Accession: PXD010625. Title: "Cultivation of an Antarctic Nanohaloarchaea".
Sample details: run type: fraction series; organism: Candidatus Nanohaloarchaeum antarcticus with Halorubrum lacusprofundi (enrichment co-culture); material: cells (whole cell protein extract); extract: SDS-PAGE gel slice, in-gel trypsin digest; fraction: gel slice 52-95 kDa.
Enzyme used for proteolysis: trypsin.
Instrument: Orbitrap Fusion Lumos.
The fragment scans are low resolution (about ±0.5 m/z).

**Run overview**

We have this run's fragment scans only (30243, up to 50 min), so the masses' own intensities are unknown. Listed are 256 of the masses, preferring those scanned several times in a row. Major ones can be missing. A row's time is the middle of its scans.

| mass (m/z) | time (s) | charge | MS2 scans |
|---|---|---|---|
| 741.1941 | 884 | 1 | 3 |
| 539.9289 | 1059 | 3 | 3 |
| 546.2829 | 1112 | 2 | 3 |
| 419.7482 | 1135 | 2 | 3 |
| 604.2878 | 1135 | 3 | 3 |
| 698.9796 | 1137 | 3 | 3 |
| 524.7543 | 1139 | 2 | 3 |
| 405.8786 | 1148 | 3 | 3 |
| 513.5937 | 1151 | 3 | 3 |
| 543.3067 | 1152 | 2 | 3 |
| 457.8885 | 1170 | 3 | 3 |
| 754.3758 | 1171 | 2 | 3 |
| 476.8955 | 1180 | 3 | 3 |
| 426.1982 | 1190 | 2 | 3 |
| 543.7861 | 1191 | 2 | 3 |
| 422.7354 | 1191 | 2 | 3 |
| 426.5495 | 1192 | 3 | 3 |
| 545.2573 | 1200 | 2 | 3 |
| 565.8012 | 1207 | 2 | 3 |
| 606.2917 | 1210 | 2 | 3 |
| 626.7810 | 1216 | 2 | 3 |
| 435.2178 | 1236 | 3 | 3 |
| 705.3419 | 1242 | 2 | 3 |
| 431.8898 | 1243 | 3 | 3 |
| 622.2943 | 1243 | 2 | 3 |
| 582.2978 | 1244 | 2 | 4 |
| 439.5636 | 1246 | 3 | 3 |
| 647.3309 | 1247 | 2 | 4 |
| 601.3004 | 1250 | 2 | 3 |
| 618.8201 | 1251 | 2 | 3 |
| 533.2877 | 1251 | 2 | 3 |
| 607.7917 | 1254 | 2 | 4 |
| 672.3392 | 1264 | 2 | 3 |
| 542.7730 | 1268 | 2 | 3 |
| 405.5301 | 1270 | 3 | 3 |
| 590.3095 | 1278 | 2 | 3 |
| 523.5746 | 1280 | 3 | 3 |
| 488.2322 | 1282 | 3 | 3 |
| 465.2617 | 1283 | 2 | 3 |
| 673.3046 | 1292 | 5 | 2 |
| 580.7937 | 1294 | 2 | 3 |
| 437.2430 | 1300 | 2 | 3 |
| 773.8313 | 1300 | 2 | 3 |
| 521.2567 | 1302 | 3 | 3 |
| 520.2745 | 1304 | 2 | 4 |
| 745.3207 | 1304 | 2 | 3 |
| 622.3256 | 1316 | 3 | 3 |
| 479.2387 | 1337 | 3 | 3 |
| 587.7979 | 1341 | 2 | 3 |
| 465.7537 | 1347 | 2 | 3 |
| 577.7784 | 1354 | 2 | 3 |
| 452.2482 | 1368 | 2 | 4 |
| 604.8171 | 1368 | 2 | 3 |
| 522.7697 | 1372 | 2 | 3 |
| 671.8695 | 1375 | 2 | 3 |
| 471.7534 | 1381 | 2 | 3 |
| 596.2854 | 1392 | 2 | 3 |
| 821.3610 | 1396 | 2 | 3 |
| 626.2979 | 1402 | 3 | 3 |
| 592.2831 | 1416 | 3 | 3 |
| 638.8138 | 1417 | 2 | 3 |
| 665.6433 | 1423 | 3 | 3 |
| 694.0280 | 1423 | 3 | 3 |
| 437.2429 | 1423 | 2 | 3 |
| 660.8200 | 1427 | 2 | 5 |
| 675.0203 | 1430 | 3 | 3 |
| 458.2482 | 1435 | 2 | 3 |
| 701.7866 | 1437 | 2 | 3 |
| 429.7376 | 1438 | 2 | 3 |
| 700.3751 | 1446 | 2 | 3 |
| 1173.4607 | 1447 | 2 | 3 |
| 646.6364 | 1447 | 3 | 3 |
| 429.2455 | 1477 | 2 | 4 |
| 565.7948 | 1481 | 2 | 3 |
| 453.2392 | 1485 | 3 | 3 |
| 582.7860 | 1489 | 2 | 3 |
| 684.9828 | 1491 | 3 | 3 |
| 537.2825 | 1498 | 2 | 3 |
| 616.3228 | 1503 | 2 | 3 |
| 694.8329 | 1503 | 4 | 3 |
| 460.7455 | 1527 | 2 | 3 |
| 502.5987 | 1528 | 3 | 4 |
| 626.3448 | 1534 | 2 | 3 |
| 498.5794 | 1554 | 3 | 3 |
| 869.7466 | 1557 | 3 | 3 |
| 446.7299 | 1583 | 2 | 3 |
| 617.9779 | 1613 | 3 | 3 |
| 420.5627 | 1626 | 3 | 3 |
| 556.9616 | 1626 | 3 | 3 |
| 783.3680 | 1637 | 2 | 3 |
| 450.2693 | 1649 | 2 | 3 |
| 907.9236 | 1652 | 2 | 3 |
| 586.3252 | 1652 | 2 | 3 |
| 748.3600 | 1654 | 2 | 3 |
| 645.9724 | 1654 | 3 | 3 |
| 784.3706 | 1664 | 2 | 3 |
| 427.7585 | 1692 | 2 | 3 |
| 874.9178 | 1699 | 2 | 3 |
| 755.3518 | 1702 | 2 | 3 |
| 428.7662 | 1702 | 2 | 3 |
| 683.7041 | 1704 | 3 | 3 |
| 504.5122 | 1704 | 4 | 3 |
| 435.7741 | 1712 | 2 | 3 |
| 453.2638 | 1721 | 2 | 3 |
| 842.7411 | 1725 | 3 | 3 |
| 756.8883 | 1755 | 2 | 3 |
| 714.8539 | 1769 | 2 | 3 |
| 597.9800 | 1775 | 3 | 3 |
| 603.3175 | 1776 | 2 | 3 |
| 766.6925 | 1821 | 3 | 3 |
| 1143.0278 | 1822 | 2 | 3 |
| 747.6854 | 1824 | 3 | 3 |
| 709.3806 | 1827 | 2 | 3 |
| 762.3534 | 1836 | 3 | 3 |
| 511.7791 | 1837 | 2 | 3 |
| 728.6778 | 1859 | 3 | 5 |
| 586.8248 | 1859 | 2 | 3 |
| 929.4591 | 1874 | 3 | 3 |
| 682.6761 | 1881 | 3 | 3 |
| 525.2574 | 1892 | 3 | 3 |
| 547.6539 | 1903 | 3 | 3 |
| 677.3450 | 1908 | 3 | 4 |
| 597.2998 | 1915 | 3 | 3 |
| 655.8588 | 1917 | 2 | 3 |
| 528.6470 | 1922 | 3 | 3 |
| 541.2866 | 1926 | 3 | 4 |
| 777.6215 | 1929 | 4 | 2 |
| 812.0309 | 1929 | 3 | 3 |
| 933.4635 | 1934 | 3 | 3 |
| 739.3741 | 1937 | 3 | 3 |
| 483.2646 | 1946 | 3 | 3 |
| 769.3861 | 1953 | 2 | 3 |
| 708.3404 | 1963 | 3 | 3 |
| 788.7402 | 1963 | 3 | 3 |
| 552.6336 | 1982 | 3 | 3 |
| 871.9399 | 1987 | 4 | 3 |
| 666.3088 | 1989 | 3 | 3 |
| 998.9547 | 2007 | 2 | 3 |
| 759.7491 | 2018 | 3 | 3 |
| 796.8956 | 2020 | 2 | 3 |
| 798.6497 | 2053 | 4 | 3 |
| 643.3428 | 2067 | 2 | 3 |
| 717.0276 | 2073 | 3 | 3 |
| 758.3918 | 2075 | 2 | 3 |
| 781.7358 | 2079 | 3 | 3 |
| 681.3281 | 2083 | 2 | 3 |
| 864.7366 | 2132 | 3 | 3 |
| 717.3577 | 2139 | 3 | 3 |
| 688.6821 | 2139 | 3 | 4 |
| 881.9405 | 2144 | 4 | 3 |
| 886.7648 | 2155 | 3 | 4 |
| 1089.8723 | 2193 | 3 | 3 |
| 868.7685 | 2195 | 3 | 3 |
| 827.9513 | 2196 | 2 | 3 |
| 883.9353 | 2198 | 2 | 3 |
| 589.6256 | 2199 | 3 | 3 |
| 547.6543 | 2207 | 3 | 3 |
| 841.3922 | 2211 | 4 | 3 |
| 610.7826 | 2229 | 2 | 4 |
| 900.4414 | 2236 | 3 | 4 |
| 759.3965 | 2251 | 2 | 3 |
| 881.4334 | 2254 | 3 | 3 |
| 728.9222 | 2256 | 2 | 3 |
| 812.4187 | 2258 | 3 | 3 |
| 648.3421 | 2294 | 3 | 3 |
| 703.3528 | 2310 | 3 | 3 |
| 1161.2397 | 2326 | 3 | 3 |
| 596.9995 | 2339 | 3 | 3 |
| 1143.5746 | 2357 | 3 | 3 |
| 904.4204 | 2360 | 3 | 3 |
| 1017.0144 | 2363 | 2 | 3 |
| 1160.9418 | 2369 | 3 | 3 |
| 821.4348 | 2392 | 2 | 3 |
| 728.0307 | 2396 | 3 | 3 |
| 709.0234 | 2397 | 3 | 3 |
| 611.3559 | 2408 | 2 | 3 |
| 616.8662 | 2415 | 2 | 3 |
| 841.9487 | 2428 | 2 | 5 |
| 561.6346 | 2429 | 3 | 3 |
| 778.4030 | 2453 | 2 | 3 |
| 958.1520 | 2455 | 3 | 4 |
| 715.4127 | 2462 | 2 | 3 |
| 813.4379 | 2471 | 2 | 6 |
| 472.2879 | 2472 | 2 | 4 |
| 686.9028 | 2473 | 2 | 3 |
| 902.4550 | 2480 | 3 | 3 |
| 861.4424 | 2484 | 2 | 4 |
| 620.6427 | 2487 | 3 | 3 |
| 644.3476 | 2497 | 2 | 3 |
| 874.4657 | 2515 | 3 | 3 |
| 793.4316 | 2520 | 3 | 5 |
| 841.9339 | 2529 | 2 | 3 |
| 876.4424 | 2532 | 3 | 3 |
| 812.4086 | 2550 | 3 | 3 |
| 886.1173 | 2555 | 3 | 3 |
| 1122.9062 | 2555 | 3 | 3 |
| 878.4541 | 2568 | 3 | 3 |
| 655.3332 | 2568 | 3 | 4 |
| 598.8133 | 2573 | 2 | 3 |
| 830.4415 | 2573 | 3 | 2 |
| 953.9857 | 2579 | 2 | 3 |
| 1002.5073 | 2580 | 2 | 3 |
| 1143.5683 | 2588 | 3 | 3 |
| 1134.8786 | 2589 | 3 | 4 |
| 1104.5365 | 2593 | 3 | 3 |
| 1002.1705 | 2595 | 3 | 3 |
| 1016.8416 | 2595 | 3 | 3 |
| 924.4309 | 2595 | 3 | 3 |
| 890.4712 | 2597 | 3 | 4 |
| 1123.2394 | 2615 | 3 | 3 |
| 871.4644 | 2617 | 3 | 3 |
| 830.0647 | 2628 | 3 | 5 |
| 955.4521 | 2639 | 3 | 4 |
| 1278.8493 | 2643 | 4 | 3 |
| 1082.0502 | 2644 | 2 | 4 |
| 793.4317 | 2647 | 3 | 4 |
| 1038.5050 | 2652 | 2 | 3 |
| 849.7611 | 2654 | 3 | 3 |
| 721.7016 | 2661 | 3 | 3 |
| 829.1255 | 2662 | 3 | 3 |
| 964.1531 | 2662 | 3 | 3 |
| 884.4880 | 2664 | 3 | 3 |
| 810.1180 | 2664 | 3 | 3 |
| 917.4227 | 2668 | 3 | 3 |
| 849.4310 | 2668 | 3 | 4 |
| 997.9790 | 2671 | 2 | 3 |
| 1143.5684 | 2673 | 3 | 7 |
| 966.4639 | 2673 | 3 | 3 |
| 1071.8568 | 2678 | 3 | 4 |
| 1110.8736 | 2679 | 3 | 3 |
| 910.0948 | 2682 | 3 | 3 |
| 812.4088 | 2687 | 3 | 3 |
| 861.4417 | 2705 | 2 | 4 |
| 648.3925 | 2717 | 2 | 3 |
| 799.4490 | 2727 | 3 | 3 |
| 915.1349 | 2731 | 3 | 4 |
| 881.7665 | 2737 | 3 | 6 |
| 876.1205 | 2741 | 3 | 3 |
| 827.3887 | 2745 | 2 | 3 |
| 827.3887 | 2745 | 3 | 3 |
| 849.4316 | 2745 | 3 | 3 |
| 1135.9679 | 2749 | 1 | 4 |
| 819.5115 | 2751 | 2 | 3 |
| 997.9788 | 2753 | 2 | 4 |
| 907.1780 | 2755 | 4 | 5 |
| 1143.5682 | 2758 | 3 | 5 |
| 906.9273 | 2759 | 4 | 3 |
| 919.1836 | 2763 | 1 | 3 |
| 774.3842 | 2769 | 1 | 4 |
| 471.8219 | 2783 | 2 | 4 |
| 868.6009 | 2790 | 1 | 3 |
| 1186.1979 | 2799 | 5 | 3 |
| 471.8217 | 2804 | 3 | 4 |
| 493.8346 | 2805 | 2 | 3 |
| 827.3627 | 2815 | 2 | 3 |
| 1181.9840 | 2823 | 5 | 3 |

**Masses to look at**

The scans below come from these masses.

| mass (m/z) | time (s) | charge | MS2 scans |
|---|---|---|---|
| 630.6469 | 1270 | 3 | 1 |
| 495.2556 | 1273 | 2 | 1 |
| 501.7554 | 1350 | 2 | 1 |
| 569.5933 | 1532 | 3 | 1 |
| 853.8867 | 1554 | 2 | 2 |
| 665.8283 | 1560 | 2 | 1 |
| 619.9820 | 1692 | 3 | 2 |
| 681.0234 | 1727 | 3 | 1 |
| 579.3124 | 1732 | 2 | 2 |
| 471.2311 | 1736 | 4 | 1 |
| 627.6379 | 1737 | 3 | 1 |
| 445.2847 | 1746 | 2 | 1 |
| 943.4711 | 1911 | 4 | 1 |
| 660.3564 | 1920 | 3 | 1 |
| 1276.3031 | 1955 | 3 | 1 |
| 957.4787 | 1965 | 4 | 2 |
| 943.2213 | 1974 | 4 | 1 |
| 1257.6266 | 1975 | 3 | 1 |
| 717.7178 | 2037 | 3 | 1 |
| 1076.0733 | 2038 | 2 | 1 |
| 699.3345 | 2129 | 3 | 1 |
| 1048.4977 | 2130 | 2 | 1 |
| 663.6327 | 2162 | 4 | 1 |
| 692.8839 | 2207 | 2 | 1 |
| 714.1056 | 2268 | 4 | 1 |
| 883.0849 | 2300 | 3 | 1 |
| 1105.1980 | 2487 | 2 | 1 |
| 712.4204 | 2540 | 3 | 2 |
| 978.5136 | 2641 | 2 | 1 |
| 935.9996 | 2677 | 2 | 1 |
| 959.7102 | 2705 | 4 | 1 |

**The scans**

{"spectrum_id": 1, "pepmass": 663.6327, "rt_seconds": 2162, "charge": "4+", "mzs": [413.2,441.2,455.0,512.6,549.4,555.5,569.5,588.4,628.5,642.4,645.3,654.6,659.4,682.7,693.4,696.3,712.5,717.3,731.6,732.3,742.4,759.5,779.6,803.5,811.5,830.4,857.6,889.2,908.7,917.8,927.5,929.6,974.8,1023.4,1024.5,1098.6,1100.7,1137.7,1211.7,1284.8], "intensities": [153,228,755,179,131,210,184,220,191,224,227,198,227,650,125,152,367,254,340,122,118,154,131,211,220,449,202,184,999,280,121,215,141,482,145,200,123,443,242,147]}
Labelled peaks: no assignments
Suggested sequence: unidentified

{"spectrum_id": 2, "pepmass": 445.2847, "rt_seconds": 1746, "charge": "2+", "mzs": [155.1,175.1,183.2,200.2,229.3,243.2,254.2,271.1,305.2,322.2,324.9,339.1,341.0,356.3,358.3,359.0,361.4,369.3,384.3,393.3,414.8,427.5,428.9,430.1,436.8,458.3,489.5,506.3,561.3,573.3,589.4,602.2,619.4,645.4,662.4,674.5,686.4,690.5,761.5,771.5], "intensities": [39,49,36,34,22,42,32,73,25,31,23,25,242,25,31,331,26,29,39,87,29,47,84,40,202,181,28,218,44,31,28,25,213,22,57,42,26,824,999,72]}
Labelled peaks: 175.1 (y1), 322.2 (y2), 393.3 (y3), 506.3 (y4), 619.4 (y5), 690.5 (y6), 761.5 (y7), 200.2 (b2), 271.1 (b3), 384.3 (b4), 305.2 (y2-NH3), 183.2 (b2-NH3), 254.2 (b3-NH3), 243.2 (a3), 356.3 (a4)
Suggested sequence: KAALLAFR
Match confidence: 99%

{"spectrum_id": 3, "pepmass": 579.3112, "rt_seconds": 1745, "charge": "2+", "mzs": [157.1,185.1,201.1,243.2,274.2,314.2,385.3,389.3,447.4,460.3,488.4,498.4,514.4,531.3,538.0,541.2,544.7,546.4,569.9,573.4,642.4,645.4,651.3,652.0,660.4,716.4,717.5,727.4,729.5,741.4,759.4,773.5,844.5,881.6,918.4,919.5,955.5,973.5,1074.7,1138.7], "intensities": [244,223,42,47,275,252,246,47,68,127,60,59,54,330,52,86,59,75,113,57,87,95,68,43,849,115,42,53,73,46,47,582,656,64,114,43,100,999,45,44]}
Labelled peaks: 274.2 (y2), 389.3 (y3), 460.3 (y4), 531.3 (y5), 660.4 (y6), 773.5 (y7), 844.5 (y8), 973.5 (y9), 185.1 (b2), 314.2 (b3), 385.3 (b4), 498.4 (b5), 514.4 (y5-NH3), 642.4 (y6-H2O), 955.5 (y9-H2O), 741.4 (a8), 157.1 (y1-H2O or a2)
Suggested sequence: AIEAIEAADVR
Match confidence: 99%

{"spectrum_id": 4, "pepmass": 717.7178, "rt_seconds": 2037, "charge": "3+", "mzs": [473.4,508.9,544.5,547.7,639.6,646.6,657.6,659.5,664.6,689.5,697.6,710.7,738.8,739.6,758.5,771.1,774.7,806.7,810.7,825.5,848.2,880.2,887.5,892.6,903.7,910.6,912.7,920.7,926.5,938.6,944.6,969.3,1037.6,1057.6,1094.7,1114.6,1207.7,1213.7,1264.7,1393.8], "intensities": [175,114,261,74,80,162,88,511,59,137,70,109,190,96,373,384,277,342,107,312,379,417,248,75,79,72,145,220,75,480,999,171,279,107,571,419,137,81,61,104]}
Labelled peaks: 473.4 (y5), 544.5 (y6), 659.5 (y7), 758.5 (y8), 887.5 (y9), 944.6 (y10), 1057.6 (y11), 1114.6 (y12), 1213.7 (y13), 825.5 (b8), 938.6 (b9), 1037.6 (b10), 1094.7 (b11), 547.7 (b11^2), 1207.7 (b12), 1264.7 (b13), 1393.8 (b14), 697.6 (b14^2), 926.5 (y10-H2O), 910.6 (a9)
Suggested sequence: KLANPDGEIVGLGEVDAGALGR
Match confidence: 99%

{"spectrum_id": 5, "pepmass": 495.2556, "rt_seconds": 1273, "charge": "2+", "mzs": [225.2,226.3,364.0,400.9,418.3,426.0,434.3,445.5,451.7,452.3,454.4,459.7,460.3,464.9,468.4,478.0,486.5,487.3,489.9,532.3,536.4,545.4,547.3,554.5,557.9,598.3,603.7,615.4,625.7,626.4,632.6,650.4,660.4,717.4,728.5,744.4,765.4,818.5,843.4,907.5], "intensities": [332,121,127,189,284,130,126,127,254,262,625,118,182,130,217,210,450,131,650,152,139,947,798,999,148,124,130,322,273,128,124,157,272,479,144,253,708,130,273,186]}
Labelled peaks: 650.4 (y5), 765.4 (y6), 225.2 (b2), 615.4 (b5), 728.5 (b6), 843.4 (b7), 598.3 (b5-NH3), 486.5 (precursor-H2O^2)
Suggested sequence: SHDKFLDK
Match confidence: 99%

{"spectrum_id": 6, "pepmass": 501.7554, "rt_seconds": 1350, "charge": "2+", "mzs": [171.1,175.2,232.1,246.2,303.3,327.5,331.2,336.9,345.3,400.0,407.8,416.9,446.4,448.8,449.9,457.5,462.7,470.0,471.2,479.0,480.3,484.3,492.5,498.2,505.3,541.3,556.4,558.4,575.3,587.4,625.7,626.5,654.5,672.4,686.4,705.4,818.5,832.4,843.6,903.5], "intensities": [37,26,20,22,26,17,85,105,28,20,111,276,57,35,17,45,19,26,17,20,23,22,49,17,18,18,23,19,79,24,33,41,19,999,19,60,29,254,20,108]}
Labelled peaks: 175.2 (y1), 246.2 (y2), 345.3 (y3), 446.4 (y4), 575.3 (y5), 672.4 (y6), 336.9 (y6^2), 832.4 (y7), 416.9 (y7^2), 903.5 (y8), 171.1 (b2), 331.2 (b3), 407.8 (y7-H2O^2), 303.3 (a3)
Suggested sequence: VAC(cam)PETVAR
Match confidence: 99%

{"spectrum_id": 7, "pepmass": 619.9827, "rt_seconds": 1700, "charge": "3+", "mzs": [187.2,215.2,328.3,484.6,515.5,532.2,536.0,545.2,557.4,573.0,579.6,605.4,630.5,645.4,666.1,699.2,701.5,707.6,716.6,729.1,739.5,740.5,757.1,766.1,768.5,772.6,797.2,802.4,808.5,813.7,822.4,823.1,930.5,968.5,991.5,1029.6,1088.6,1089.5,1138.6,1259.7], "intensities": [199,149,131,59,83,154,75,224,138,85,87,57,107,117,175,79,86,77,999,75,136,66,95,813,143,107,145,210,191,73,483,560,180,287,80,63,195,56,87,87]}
Labelled peaks: 701.5 (y5), 802.4 (y6), 930.5 (y7), 1029.6 (y8), 515.5 (y8^2), 573.0 (y9^2), 1259.7 (y10), 630.5 (y10^2), 666.1 (y11^2), 716.6 (y12^2), 766.1 (y13^2), 822.4 (y14^2), 215.2 (b2), 328.3 (b3), 579.6 (b11^2), 707.6 (y12-H2O^2), 757.1 (y13-H2O^2), 813.7 (y14-H2O^2), 187.2 (a2)
Suggested sequence: DVLVTADDVKTYEHPR
Match confidence: 99%

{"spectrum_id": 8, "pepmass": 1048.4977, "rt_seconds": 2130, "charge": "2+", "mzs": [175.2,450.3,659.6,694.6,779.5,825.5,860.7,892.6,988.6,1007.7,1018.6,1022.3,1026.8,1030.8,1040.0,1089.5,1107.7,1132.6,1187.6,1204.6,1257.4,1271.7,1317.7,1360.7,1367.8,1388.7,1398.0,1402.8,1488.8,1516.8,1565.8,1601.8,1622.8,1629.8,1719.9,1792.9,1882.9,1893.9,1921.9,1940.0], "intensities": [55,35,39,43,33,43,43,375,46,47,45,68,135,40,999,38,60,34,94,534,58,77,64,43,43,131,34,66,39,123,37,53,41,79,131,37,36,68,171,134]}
Labelled peaks: 175.2 (y1), 779.5 (y6), 892.6 (y7), 1007.7 (y8), 1271.7 (y10), 1402.8 (y11), 1565.8 (y12), 1622.8 (y13), 1719.9 (y14), 860.7 (y14^2), 1882.9 (y15), 1940.0 (y16), 694.6 (b6), 825.5 (b7), 988.6 (b8), 1089.5 (b9), 1204.6 (b10), 1317.7 (b11), 659.6 (b11^2), 1388.7 (b12), 1516.8 (b13), 1629.8 (b14), 1792.9 (b15), 1921.9 (b16), 450.3 (y3-NH3), 1187.6 (b10-NH3), 1360.7 (a12), 1488.8 (a13), 1601.8 (a14), 1893.9 (a16), 1040.0 (precursor-H2O^2)
Suggested sequence: RGYPGYMYTDLAQLYER
Match confidence: 99%

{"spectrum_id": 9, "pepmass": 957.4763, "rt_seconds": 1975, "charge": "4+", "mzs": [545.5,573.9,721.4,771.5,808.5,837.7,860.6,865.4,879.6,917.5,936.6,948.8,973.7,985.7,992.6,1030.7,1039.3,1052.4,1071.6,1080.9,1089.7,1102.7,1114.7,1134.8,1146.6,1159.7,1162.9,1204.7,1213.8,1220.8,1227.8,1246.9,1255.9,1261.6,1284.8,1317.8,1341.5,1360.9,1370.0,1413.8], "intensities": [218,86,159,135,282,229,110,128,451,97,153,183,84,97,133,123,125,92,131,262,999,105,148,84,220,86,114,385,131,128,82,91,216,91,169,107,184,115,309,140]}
Labelled peaks: 721.4 (y8), 808.5 (y9), 879.6 (y10), 992.6 (y11), 1089.7 (y12), 545.5 (y12^2), 1204.7 (y13), 1317.8 (y14), 860.6 (b8), 917.5 (b9), 1030.7 (b10), 1159.7 (b11), 1039.3 (b21^2), 1255.9 (b25^2), 837.7 (b25^3), 1370.0 (b27^2), 1071.6 (y12-H2O), 1080.9 (b22-H2O^2), 1246.9 (b25-H2O^2), 1360.9 (b27-H2O^2)
Suggested sequence: (cam)-AKTSTSVQGLEGSDTLKGTSATFNALDPIASGNTASGSK
Match confidence: 15%
Alternatives: AKTSTSVQGLEGSD(cam)TLKGTSATFNALDPIASGNTASGSK (5%); AK(cam)TSTSVQGLEGSDTLKGTSATFNALDPIASGNTASGSK (5%); other (75%)
The peaks do not settle the modification site.

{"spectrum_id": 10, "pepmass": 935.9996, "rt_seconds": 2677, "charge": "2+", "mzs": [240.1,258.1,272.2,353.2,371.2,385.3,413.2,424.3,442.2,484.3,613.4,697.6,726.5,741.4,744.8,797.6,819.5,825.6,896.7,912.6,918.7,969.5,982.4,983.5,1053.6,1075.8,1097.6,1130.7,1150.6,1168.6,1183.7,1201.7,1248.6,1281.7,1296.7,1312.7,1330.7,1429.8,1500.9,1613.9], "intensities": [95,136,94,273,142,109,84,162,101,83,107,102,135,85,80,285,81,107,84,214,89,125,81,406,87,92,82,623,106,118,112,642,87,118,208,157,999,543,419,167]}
Labelled peaks: 272.2 (y2), 385.3 (y3), 484.3 (y4), 613.4 (y5), 726.5 (y6), 797.6 (y7), 912.6 (y8), 983.5 (y9), 1130.7 (y10), 1201.7 (y11), 1330.7 (y12), 1429.8 (y13), 1500.9 (y14), 1613.9 (y15), 258.1 (b2), 371.2 (b3), 442.2 (b4), 741.4 (b7), 1183.7 (y11-H2O), 1312.7 (y12-H2O), 240.1 (b2-H2O), 353.2 (b3-H2O), 424.3 (b4-H2O)
Suggested sequence: EQLAVEAFADALEVIPR
Match confidence: 99%

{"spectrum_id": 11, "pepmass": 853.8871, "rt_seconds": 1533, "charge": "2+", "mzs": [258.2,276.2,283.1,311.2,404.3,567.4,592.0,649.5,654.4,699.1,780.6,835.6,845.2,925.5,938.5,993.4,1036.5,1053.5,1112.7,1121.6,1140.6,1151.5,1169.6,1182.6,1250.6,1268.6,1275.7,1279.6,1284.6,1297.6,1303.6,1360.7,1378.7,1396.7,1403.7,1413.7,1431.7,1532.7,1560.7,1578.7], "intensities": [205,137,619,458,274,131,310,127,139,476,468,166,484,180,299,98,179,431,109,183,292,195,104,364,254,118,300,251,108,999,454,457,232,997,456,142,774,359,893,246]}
Labelled peaks: 276.2 (y2), 404.3 (y4), 567.4 (y5), 938.5 (y8), 1053.5 (y9), 1182.6 (y10), 592.0 (y10^2), 1297.6 (y11), 649.5 (y11^2), 1396.7 (y12), 699.1 (y12^2), 780.6 (y13^2), 311.2 (b2), 925.5 (b7), 1140.6 (b9), 1303.6 (b10), 1360.7 (b11), 1431.7 (b12), 1560.7 (b13), 258.2 (y2-H2O), 1279.6 (y11-H2O), 1378.7 (y12-H2O), 1413.7 (b12-H2O), 283.1 (a2), 654.4 (b5 or y6), 1036.5 (b8-NH3 or y9-NH3), 845.2 (precursor-H2O^2)
Suggested sequence: FYVDEDRQSYGAEK
Match confidence: 99%

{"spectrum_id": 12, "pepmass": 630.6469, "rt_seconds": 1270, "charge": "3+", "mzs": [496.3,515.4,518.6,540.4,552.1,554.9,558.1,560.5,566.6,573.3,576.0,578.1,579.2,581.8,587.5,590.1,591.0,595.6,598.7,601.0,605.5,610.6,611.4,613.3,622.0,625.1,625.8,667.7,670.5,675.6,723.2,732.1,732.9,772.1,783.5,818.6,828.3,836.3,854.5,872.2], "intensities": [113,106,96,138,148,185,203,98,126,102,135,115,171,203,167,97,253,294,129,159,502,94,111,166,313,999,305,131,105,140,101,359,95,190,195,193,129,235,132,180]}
Labelled peaks: 783.5 (y7), 854.5 (y8), 772.1 (y14^2), 518.6 (b9^2), 732.1 (b13^2), 496.3 (y9^2 or y13^3), 670.5 (y6 or b6)
Suggested sequence: FAEGHKNDHAIEIHGSK
Match confidence: 99%

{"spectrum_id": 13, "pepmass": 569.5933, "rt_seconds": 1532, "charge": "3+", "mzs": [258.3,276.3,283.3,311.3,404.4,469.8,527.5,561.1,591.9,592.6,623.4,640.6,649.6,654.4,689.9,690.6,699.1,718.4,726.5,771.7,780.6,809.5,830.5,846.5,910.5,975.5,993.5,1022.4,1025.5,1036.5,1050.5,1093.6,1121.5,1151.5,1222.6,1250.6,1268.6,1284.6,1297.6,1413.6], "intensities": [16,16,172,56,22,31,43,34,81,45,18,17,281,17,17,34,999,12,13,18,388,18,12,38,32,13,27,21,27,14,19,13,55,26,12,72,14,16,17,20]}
Same neutral mass as scan 11, at another charge and at about the same time. The peaks in common include scan 11's b2, y4, y10^2, y11, y11^2, y12^2 and y13^2.
Labelled peaks: 404.4 (y4), 469.8 (y8^2), 591.9 (y10^2), 1297.6 (y11), 649.6 (y11^2), 699.1 (y12^2), 780.6 (y13^2), 311.3 (b2), 1413.6 (b12-H2O), 283.3 (a2)
Suggested sequence: FYVDEDRQSYGAEK
Match confidence: 99%

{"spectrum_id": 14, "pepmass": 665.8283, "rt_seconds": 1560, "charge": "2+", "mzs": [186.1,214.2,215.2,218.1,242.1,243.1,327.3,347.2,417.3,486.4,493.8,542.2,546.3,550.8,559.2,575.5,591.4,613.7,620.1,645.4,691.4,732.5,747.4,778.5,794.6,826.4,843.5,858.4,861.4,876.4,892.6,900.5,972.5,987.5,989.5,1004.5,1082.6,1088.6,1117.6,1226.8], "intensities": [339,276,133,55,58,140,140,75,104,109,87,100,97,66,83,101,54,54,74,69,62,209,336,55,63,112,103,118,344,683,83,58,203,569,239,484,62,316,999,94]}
Labelled peaks: 218.1 (y2), 347.2 (y3), 575.5 (y5), 747.4 (y7), 876.4 (y8), 1004.5 (y9), 1117.6 (y10), 559.2 (y10^2), 214.2 (b2), 327.3 (b3), 858.4 (y8-H2O), 987.5 (y9-NH3), 493.8 (y9-H2O^2), 186.1 (a2)
Suggested sequence: NVLQEGDEVEAK
Match confidence: 99%

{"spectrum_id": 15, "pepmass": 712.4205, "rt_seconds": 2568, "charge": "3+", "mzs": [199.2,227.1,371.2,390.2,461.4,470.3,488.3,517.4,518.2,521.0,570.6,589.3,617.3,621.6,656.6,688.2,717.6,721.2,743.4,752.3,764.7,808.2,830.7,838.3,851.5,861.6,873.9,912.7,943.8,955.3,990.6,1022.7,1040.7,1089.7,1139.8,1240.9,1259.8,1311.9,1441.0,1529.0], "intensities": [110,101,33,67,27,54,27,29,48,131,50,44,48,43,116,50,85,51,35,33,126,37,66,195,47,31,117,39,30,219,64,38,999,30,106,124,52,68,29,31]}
Labelled peaks: 517.4 (y4), 717.6 (y6), 830.7 (y7), 943.8 (y8), 1040.7 (y9), 521.0 (y9^2), 1139.8 (y10), 570.6 (y10^2), 1240.9 (y11), 1311.9 (y12), 656.6 (y12^2), 1441.0 (y13), 721.2 (y13^2), 764.7 (y14^2), 838.3 (y15^2), 873.9 (y16^2), 955.3 (y17^2), 227.1 (b2), 390.2 (b3), 461.4 (b4), 1022.7 (y9-H2O), 199.2 (a2)
Suggested sequence: LLYAFSEATVPLLTVITRK
Match confidence: 85%
Alternatives: LLYAYAEATVPLLTVITRK (10%)
More than one peptide fits the precursor and some of the fragments.

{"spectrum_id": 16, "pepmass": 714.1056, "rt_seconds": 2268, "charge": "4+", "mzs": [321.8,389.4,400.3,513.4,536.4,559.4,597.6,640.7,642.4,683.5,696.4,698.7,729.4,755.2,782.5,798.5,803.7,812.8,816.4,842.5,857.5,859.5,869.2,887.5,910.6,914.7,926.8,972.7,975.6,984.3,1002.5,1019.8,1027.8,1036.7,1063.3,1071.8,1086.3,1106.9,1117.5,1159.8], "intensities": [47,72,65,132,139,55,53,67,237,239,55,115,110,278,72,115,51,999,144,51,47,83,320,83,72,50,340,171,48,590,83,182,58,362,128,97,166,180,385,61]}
Labelled peaks: 389.4 (y3), 536.4 (y4), 683.5 (y5), 782.5 (y6), 910.6 (y7), 698.7 (y11^2), 755.2 (y12^2), 812.8 (y13^2), 869.2 (y14^2), 926.8 (y15^2), 984.3 (y16^2), 1019.8 (y17^2), 1063.3 (y18^2), 1106.9 (y19^2), 400.3 (b3), 513.4 (b4), 642.4 (b5), 321.8 (b5^2), 729.4 (b6), 816.4 (b7), 887.5 (b8), 1002.5 (b9), 1117.5 (b10), 559.4 (b10^2), 972.7 (b17^2), 1036.7 (b18^2), 1086.3 (b19^2), 1159.8 (b20^2), 803.7 (y13-H2O^2), 798.5 (b7-H2O), 1027.8 (b18-H2O^2), 859.5 (a8)
Suggested sequence: RDQLESSADDIDLDRVDQVFFITR
Match confidence: 99%

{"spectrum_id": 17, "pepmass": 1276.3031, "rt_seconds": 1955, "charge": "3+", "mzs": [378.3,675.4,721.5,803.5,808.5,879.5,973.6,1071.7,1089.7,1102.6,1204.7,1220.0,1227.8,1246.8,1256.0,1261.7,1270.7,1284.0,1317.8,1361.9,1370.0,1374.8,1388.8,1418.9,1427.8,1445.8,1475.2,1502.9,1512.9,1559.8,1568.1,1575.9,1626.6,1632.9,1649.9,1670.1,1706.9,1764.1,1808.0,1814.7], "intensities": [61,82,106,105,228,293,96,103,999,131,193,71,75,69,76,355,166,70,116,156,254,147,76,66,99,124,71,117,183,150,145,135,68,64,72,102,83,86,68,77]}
Labelled peaks: 378.3 (y4), 721.5 (y8), 808.5 (y9), 879.5 (y10), 1089.7 (y12), 1204.7 (y13), 1317.8 (y14), 1388.8 (y15), 1502.9 (y16), 1649.9 (y17), 1427.8 (y29^2), 1512.9 (y31^2), 1626.6 (y33^2), 1670.1 (y34^2), 1764.1 (y36^2), 1814.7 (y37^2), 675.4 (b7), 803.5 (b8), 973.6 (b10), 1102.6 (b11), 1220.0 (b24^2), 1256.0 (b25^2), 1370.0 (b27^2), 1227.8 (b38^3), 1071.7 (y12-H2O), 1568.1 (y32-H2O^2), 1270.7 (precursor-H2O^3)
Suggested sequence: AKTSTSVQGLEGSD(cam)TLKGTSATFNALDPIASGNTASGSK
Match confidence: 30%
Alternatives: AKTSTSVQGLEGSDTLKGTSATFNALD(cam)PIASGNTASGSK (20%); AKTSTSVQGLEGSDTLK(cam)GTSATFNALDPIASGNTASGSK (10%); AKTSTSVQGLE(cam)GSDTLKGTSATFNALDPIASGNTASGSK (5%); other (35%)
The peaks do not settle the modification site.

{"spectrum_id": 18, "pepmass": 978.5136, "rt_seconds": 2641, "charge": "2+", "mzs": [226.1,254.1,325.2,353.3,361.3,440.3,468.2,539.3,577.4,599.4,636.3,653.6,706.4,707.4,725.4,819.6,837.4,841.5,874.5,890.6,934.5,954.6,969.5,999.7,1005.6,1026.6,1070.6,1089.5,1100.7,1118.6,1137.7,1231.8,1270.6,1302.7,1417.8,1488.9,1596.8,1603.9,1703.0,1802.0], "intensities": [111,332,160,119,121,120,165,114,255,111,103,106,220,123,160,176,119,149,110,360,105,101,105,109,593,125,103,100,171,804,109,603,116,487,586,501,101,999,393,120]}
Labelled peaks: 361.3 (y3), 577.4 (y5), 706.4 (y6), 819.6 (y7), 890.6 (y8), 1005.6 (y9), 1118.6 (y10), 1231.8 (y11), 1302.7 (y12), 1417.8 (y13), 1488.9 (y14), 1603.9 (y15), 1703.0 (y16), 1802.0 (y17), 254.1 (b3), 353.3 (b4), 468.2 (b5), 539.3 (b6), 725.4 (b8), 1137.7 (b12), 1100.7 (y10-H2O), 636.3 (b7-H2O), 226.1 (a3), 325.2 (a4), 440.3 (a5), 969.5 (precursor-H2O^2)
Suggested sequence: GPVVDADALLDALESETIK
Match confidence: 99%

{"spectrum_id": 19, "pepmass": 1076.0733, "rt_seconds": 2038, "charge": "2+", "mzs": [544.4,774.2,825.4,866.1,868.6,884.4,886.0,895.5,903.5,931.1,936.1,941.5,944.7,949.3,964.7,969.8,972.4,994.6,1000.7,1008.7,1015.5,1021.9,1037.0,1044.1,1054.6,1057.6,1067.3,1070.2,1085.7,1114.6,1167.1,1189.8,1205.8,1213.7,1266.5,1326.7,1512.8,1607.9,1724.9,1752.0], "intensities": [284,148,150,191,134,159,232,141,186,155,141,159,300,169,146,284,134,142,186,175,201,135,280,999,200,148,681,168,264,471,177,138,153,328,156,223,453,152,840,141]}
The same neutral mass as scan 4, at another charge and at about the same time. Recurring here: scan 4's b8, y6, y10, y11, y12 and y13.
Labelled peaks: 544.4 (y6), 944.7 (y10), 1057.6 (y11), 1114.6 (y12), 1213.7 (y13), 1326.7 (y14), 1512.8 (y16), 1724.9 (y18), 825.4 (b8), 1607.9 (b16), 868.6 (b18^2), 1189.8 (b12-H2O), 1067.3 (precursor-H2O^2)
Suggested sequence: KLANPDGEIVGLGEVDAGALGR
Match confidence: 90%

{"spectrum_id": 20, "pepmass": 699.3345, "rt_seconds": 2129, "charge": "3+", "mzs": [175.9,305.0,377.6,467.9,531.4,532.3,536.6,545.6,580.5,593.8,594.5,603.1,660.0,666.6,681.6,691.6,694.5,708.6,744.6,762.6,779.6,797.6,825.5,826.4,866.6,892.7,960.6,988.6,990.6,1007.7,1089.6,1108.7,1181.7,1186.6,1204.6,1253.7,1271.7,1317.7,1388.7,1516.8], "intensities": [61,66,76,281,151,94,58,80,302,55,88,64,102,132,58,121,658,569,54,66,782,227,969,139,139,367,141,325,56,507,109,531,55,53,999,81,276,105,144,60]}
Same neutral mass as scan 8, in a different charge state and at about the same time. Recurring here: scan 8's b10, b11, b12, b13, y6, y7, y8 and y10.
Labelled peaks: 580.5 (y4), 708.6 (y5), 779.6 (y6), 892.7 (y7), 1007.7 (y8), 1108.7 (y9), 1271.7 (y10), 531.4 (b5), 694.5 (b6), 825.5 (b7), 988.6 (b8), 1089.6 (b9), 545.6 (b9^2), 1204.6 (b10), 603.1 (b10^2), 1317.7 (b11), 1388.7 (b12), 1516.8 (b13), 762.6 (y6-NH3), 990.6 (y8-NH3), 1253.7 (y10-H2O), 536.6 (b9-H2O^2), 1186.6 (b10-H2O), 593.8 (b10-H2O^2), 666.6 (a6), 797.6 (a7), 960.6 (a8), 826.4 (b7+i)
Suggested sequence: RGYPGYMYTDLAQLYER
Match confidence: 99%

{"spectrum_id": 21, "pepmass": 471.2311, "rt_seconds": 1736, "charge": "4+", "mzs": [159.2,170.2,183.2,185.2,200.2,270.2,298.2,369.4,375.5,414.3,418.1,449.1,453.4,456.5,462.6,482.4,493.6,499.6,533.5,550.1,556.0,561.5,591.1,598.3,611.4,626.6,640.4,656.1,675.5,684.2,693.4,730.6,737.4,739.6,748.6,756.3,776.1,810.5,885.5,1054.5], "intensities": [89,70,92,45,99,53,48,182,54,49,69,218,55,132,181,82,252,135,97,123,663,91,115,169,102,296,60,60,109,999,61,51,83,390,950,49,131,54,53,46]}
Labelled peaks: 369.4 (y3), 185.2 (y3^2), 482.4 (y4), 611.4 (y5), 739.6 (y6), 810.5 (y7), 533.5 (y9^2), 591.1 (y10^2), 626.6 (y11^2), 418.1 (y11^3), 684.2 (y12^2), 456.5 (y12^3), 748.6 (y13^2), 499.6 (y13^3), 561.5 (y14^3), 200.2 (b2), 183.2 (b2-NH3), 1054.5 (b9-NH3), 159.2 (imm. W)
Suggested sequence: AQWEDADRVAQEIHGR selected as M+1
Match confidence: 99%

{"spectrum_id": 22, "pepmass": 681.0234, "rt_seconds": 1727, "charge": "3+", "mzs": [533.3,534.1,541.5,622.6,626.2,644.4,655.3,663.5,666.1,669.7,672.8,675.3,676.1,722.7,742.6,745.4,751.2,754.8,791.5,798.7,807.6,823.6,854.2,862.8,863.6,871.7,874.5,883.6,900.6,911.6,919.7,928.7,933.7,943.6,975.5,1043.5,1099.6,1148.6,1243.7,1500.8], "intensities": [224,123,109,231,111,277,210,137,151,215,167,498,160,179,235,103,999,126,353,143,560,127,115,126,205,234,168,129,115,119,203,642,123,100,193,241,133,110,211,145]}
Labelled peaks: 644.4 (y5), 791.5 (y6), 1099.6 (y9), 1243.7 (y11), 622.6 (y11^2), 722.7 (y13^2), 1500.8 (y14), 751.2 (y14^2), 807.6 (y15^2), 871.7 (y16^2), 626.2 (b13^2), 911.6 (y7-NH3), 919.7 (y17-H2O^2), 798.7 (y15-H2O^2 or b8), 928.7 (y17^2 or y7), 675.3 (precursor-H2O^3)
Suggested sequence: GKNQIGSLGSGNHFLEVQR
Match confidence: 99%

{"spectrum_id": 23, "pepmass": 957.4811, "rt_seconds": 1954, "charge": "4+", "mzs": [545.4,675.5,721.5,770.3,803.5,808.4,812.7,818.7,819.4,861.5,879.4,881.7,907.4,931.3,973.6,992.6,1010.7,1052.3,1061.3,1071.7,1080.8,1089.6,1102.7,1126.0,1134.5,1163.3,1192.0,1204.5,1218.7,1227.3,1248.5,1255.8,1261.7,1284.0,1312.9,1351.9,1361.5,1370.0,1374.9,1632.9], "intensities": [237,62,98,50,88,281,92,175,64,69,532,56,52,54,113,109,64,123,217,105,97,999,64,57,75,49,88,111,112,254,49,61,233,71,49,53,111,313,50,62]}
Labelled peaks: 721.5 (y8), 808.4 (y9), 879.4 (y10), 992.6 (y11), 1089.6 (y12), 545.4 (y12^2), 1261.7 (y13), 1374.9 (y14), 675.5 (b7), 803.5 (b8), 973.6 (b10), 1102.7 (b11), 1010.7 (b21^2), 1061.3 (b22^2), 1134.5 (b23^2), 1192.0 (b24^2), 1227.3 (b25^2), 818.7 (b25^3), 1284.0 (b26^2), 1370.0 (b27^2), 1071.7 (y12-H2O), 1052.3 (b22-H2O^2)
Suggested sequence: AKTSTSVQGLEGSDTLKGTSATFNALD(cam)PIASGNTASGSK
Match confidence: 30%
Alternatives: other (70%)

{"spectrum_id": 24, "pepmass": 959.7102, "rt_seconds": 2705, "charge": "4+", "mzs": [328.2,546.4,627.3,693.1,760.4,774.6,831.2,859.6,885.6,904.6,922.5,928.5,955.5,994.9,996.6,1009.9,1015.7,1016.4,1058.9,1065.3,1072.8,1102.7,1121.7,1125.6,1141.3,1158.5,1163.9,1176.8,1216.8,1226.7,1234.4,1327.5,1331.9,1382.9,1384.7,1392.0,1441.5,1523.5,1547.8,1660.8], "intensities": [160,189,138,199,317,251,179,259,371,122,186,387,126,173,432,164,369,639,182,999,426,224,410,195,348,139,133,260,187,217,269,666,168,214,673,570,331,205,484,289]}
Labelled peaks: 546.4 (y4), 760.4 (y6), 859.6 (y7), 996.6 (y8), 1125.6 (y9), 1226.7 (y10), 1384.7 (y12), 693.1 (y12^2), 1547.8 (y13), 774.6 (y13^2), 1660.8 (y14), 831.2 (y14^2), 994.9 (y17^2), 1072.8 (y19^2), 1141.3 (y20^2), 1176.8 (y21^2), 1234.4 (y22^2), 1327.5 (y24^2), 885.6 (y24^3), 1392.0 (y25^2), 928.5 (y25^3), 1441.5 (y26^2), 1015.7 (y27^3), 1121.7 (y30^3), 955.5 (b8), 1382.9 (y25-H2O^2), 328.2 (b3-H2O), 627.3 (b6-H2O)
Suggested sequence: DTEEGLFYVEGEDAHGVTLLLYGTTEHVVDELER
Match confidence: 99%

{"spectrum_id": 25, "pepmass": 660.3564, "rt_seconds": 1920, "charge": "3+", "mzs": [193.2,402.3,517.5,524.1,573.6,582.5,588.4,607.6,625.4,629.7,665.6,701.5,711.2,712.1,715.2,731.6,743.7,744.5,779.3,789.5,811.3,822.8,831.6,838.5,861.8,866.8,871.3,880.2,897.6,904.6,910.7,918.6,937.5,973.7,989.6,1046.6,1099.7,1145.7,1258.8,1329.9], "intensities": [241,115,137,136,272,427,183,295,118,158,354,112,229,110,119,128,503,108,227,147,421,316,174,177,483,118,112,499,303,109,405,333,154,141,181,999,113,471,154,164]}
Labelled peaks: 744.5 (y7), 831.6 (y8), 918.6 (y9), 989.6 (y10), 1046.6 (y11), 524.1 (y11^2), 1145.7 (y12), 573.6 (y12^2), 1258.8 (y13), 1329.9 (y14), 665.6 (y14^2), 715.2 (y15^2), 743.7 (y16^2), 779.3 (y17^2), 822.8 (y18^2), 880.2 (y19^2), 871.3 (y19-H2O^2), 193.2 (a2)
Suggested sequence: GYDSAGVALVGASSGLTVAKR
Match confidence: 99%

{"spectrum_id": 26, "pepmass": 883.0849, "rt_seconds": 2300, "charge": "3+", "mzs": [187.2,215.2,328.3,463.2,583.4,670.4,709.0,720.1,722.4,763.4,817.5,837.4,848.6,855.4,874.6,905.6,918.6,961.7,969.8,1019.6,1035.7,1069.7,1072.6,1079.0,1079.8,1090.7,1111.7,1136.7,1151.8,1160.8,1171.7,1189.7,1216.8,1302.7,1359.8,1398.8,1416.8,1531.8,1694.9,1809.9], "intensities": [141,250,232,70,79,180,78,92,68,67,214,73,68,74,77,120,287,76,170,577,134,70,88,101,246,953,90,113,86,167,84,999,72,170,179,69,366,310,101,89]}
Labelled peaks: 583.4 (y5), 670.4 (y6), 817.5 (y7), 918.6 (y8), 1019.6 (y9), 1090.7 (y10), 1189.7 (y11), 1302.7 (y12), 1359.8 (y13), 1416.8 (y14), 709.0 (y14^2), 1531.8 (y15), 1694.9 (y16), 1809.9 (y17), 905.6 (y17^2), 969.8 (y18^2), 1035.7 (y19^2), 1079.0 (y20^2), 720.1 (y20^3), 1160.8 (y21^2), 215.2 (b2), 328.3 (b3), 1072.6 (y10-H2O), 1171.7 (y11-H2O), 1398.8 (y14-H2O), 1151.8 (y21-H2O^2), 187.2 (a2), 463.2 (a4)
Suggested sequence: DVLYSMEDYDGGIVATTFSSHIAR
Match confidence: 99%

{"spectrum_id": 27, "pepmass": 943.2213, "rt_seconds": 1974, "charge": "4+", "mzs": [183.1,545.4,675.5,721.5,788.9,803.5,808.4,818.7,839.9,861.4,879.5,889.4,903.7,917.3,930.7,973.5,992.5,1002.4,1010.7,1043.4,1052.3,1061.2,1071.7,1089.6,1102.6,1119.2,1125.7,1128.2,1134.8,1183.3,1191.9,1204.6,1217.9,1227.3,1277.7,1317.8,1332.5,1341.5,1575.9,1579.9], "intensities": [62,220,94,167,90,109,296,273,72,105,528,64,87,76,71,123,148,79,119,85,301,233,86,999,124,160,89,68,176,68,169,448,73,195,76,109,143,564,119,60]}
Labelled peaks: 721.5 (y8), 808.4 (y9), 879.5 (y10), 992.5 (y11), 1089.6 (y12), 545.4 (y12^2), 1204.6 (y13), 1317.8 (y14), 675.5 (b7), 803.5 (b8), 973.5 (b10), 1102.6 (b11), 1575.9 (b16), 1010.7 (b21^2), 1061.2 (b22^2), 1134.8 (b23^2), 1191.9 (b24^2), 1227.3 (b25^2), 818.7 (b25^3), 1341.5 (b27^2), 861.4 (y10-H2O), 1071.7 (y12-H2O), 183.1 (b2-NH3), 1052.3 (b22-H2O^2), 1332.5 (b27-H2O^2), 1125.7 (b23-H2O^2 or b35-H2O^3)
Suggested sequence: AKTSTSVQGLEGSDTLKGTSATFNALDPIASGNTASGSK
Match confidence: 90%

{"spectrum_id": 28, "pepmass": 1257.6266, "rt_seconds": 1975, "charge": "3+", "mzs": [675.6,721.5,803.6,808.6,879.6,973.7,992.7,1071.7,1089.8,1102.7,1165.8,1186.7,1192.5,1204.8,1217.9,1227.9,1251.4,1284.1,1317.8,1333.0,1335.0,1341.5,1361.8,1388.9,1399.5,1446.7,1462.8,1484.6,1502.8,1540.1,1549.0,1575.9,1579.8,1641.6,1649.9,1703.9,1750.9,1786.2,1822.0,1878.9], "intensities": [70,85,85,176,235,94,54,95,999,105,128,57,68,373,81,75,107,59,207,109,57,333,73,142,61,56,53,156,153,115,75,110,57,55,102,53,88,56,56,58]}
Compared with scan 27, the neutral mass is about 1.00 Da heavier. Recurring here: that scan's b27^2, y8, y9, y10, y11, y12, y13 and y14.
Labelled peaks: 721.5 (y8), 808.6 (y9), 879.6 (y10), 992.7 (y11), 1089.8 (y12), 1204.8 (y13), 1317.8 (y14), 1388.9 (y15), 1484.6 (y31^2), 1549.0 (y32^2), 675.6 (b7), 803.6 (b8), 973.7 (b10), 1102.7 (b11), 1361.8 (b14), 1462.8 (b15), 1575.9 (b16), 1703.9 (b17), 1192.5 (b24^2), 1227.9 (b25^2), 1341.5 (b27^2), 1071.7 (y12-H2O), 1186.7 (y13-H2O), 1540.1 (y32-H2O^2), 1333.0 (b27-H2O^2)
Suggested sequence: AKTSTSVQGLEGSDTLKGTSATFN(deam)ALDPIASGNTASGSK
Match confidence: 85%
Alternatives: other (15%)

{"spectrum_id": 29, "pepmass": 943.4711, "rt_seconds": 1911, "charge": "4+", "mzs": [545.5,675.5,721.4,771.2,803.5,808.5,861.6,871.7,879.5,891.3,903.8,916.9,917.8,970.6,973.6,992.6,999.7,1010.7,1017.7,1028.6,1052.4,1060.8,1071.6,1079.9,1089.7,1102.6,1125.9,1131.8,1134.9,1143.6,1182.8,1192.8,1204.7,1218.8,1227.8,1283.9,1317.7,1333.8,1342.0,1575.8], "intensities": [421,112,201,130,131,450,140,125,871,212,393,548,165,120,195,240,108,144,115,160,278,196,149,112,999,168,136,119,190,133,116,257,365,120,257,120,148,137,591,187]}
Same neutral mass as scan 28, at another charge. The peaks in common include scan 28's b27^2, y8, y9, y10, y11, y12, y13 and y14.
Labelled peaks: 721.4 (y8), 808.5 (y9), 879.5 (y10), 992.6 (y11), 1089.7 (y12), 545.5 (y12^2), 1204.7 (y13), 1317.7 (y14), 871.7 (y27^3), 675.5 (b7), 803.5 (b8), 973.6 (b10), 1102.6 (b11), 1575.8 (b16), 1010.7 (b21^2), 1134.9 (b23^2), 1227.8 (b25^2), 1342.0 (b27^2), 1017.7 (b31^3), 861.6 (y10-H2O), 1071.6 (y12-H2O), 1052.4 (b22-H2O^2), 1125.9 (b23-H2O^2), 1218.8 (a13 or b25-H2O^2)
Suggested sequence: AKTSTSVQGLEGSDTLKGTSATFN(deam)ALDPIASGNTASGSK
Match confidence: 60%
Alternatives: AKTSTSVQGLEGSDTLKGTSATFNALDPIASGNTASGSK selected as M+1 (15%); other (25%)
A deamidated peptide is hard to tell from a heavier isotope of the unmodified one.

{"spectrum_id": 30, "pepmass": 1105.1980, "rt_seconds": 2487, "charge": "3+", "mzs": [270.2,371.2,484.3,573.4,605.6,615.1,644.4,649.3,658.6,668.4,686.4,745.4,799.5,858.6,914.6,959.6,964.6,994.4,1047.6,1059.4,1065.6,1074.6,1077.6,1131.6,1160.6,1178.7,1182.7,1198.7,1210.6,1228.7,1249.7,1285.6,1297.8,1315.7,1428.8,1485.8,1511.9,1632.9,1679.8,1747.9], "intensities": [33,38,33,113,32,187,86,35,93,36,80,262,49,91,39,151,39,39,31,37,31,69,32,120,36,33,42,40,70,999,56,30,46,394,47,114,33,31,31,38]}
Labelled peaks: no assignments
Suggested sequence: not identified

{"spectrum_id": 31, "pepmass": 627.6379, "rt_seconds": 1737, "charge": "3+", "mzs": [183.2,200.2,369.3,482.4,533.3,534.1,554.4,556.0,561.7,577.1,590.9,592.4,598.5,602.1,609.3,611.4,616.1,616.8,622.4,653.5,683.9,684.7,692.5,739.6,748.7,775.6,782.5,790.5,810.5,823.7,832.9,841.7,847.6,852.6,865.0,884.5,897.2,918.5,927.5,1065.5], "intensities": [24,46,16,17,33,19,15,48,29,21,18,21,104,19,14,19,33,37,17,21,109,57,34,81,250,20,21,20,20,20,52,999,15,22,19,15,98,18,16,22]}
Labelled peaks: 739.6 (y6), 810.5 (y7), 1065.5 (y9), 533.3 (y9^2), 683.9 (y12^2), 748.7 (y13^2), 841.7 (y14^2), 561.7 (y14^3), 200.2 (b2), 183.2 (b2-NH3)
Suggested sequence: AQWEDADRVAQEIHGR
Match confidence: 99%

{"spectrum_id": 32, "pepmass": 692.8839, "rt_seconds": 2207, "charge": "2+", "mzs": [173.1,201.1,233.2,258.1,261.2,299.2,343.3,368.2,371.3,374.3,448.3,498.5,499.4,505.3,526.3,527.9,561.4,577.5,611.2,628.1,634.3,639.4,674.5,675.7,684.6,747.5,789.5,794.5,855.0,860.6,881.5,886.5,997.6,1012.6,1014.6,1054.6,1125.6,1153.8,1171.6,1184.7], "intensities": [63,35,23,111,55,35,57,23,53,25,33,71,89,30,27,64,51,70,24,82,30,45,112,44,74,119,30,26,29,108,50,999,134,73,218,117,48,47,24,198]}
Labelled peaks: 448.3 (y3), 561.4 (y4), 674.5 (y5), 789.5 (y6), 886.5 (y7), 1014.6 (y8), 1184.7 (y10), 201.1 (b2), 258.1 (b3), 371.3 (b4), 499.4 (b5), 997.6 (y8-NH3), 173.1 (a2), 343.3 (a4)
Suggested sequence: SIGLQPDILLC(cam)R
Match confidence: 99%

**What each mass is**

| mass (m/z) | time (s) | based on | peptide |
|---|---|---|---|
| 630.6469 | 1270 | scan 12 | FAEGHKNDHAIEIHGSK |
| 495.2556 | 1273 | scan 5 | SHDKFLDK |
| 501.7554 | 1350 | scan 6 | VAC(cam)PETVAR |
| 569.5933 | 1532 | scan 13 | FYVDEDRQSYGAEK |
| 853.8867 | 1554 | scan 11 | FYVDEDRQSYGAEK |
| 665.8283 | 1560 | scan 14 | NVLQEGDEVEAK |
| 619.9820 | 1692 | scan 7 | DVLVTADDVKTYEHPR |
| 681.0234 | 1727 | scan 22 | GKNQIGSLGSGNHFLEVQR |
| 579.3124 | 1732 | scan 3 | AIEAIEAADVR |
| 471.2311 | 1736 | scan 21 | AQWEDADRVAQEIHGR selected as M+1 |
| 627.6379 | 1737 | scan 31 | AQWEDADRVAQEIHGR |
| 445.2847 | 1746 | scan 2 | KAALLAFR |
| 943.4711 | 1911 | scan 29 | AKTSTSVQGLEGSDTLKGTSATFN(deam)ALDPIASGNTASGSK (uncertain) |
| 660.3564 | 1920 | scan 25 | GYDSAGVALVGASSGLTVAKR |
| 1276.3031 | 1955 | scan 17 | AKTSTSVQGLEGSD(cam)TLKGTSATFNALDPIASGNTASGSK (only a guess) |
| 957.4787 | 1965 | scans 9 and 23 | AKTSTSVQGLEGSDTLKGTSATFNALD(cam)PIASGNTASGSK (only a guess) |
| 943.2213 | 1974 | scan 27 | AKTSTSVQGLEGSDTLKGTSATFNALDPIASGNTASGSK |
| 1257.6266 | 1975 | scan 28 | AKTSTSVQGLEGSDTLKGTSATFN(deam)ALDPIASGNTASGSK |
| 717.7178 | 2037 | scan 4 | KLANPDGEIVGLGEVDAGALGR |
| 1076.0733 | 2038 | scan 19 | KLANPDGEIVGLGEVDAGALGR |
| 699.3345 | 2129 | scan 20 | RGYPGYMYTDLAQLYER |
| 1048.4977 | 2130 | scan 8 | RGYPGYMYTDLAQLYER |
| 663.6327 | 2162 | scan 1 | unassigned |
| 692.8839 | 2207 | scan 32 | SIGLQPDILLC(cam)R |
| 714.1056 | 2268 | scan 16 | RDQLESSADDIDLDRVDQVFFITR |
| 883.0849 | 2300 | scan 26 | DVLYSMEDYDGGIVATTFSSHIAR |
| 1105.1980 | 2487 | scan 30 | unassigned |
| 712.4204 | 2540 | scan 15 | LLYAFSEATVPLLTVITRK |
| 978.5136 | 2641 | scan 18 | GPVVDADALLDALESETIK |
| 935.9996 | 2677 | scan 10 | EQLAVEAFADALEVIPR |
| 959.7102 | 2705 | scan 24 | DTEEGLFYVEGEDAHGVTLLLYGTTEHVVDELER |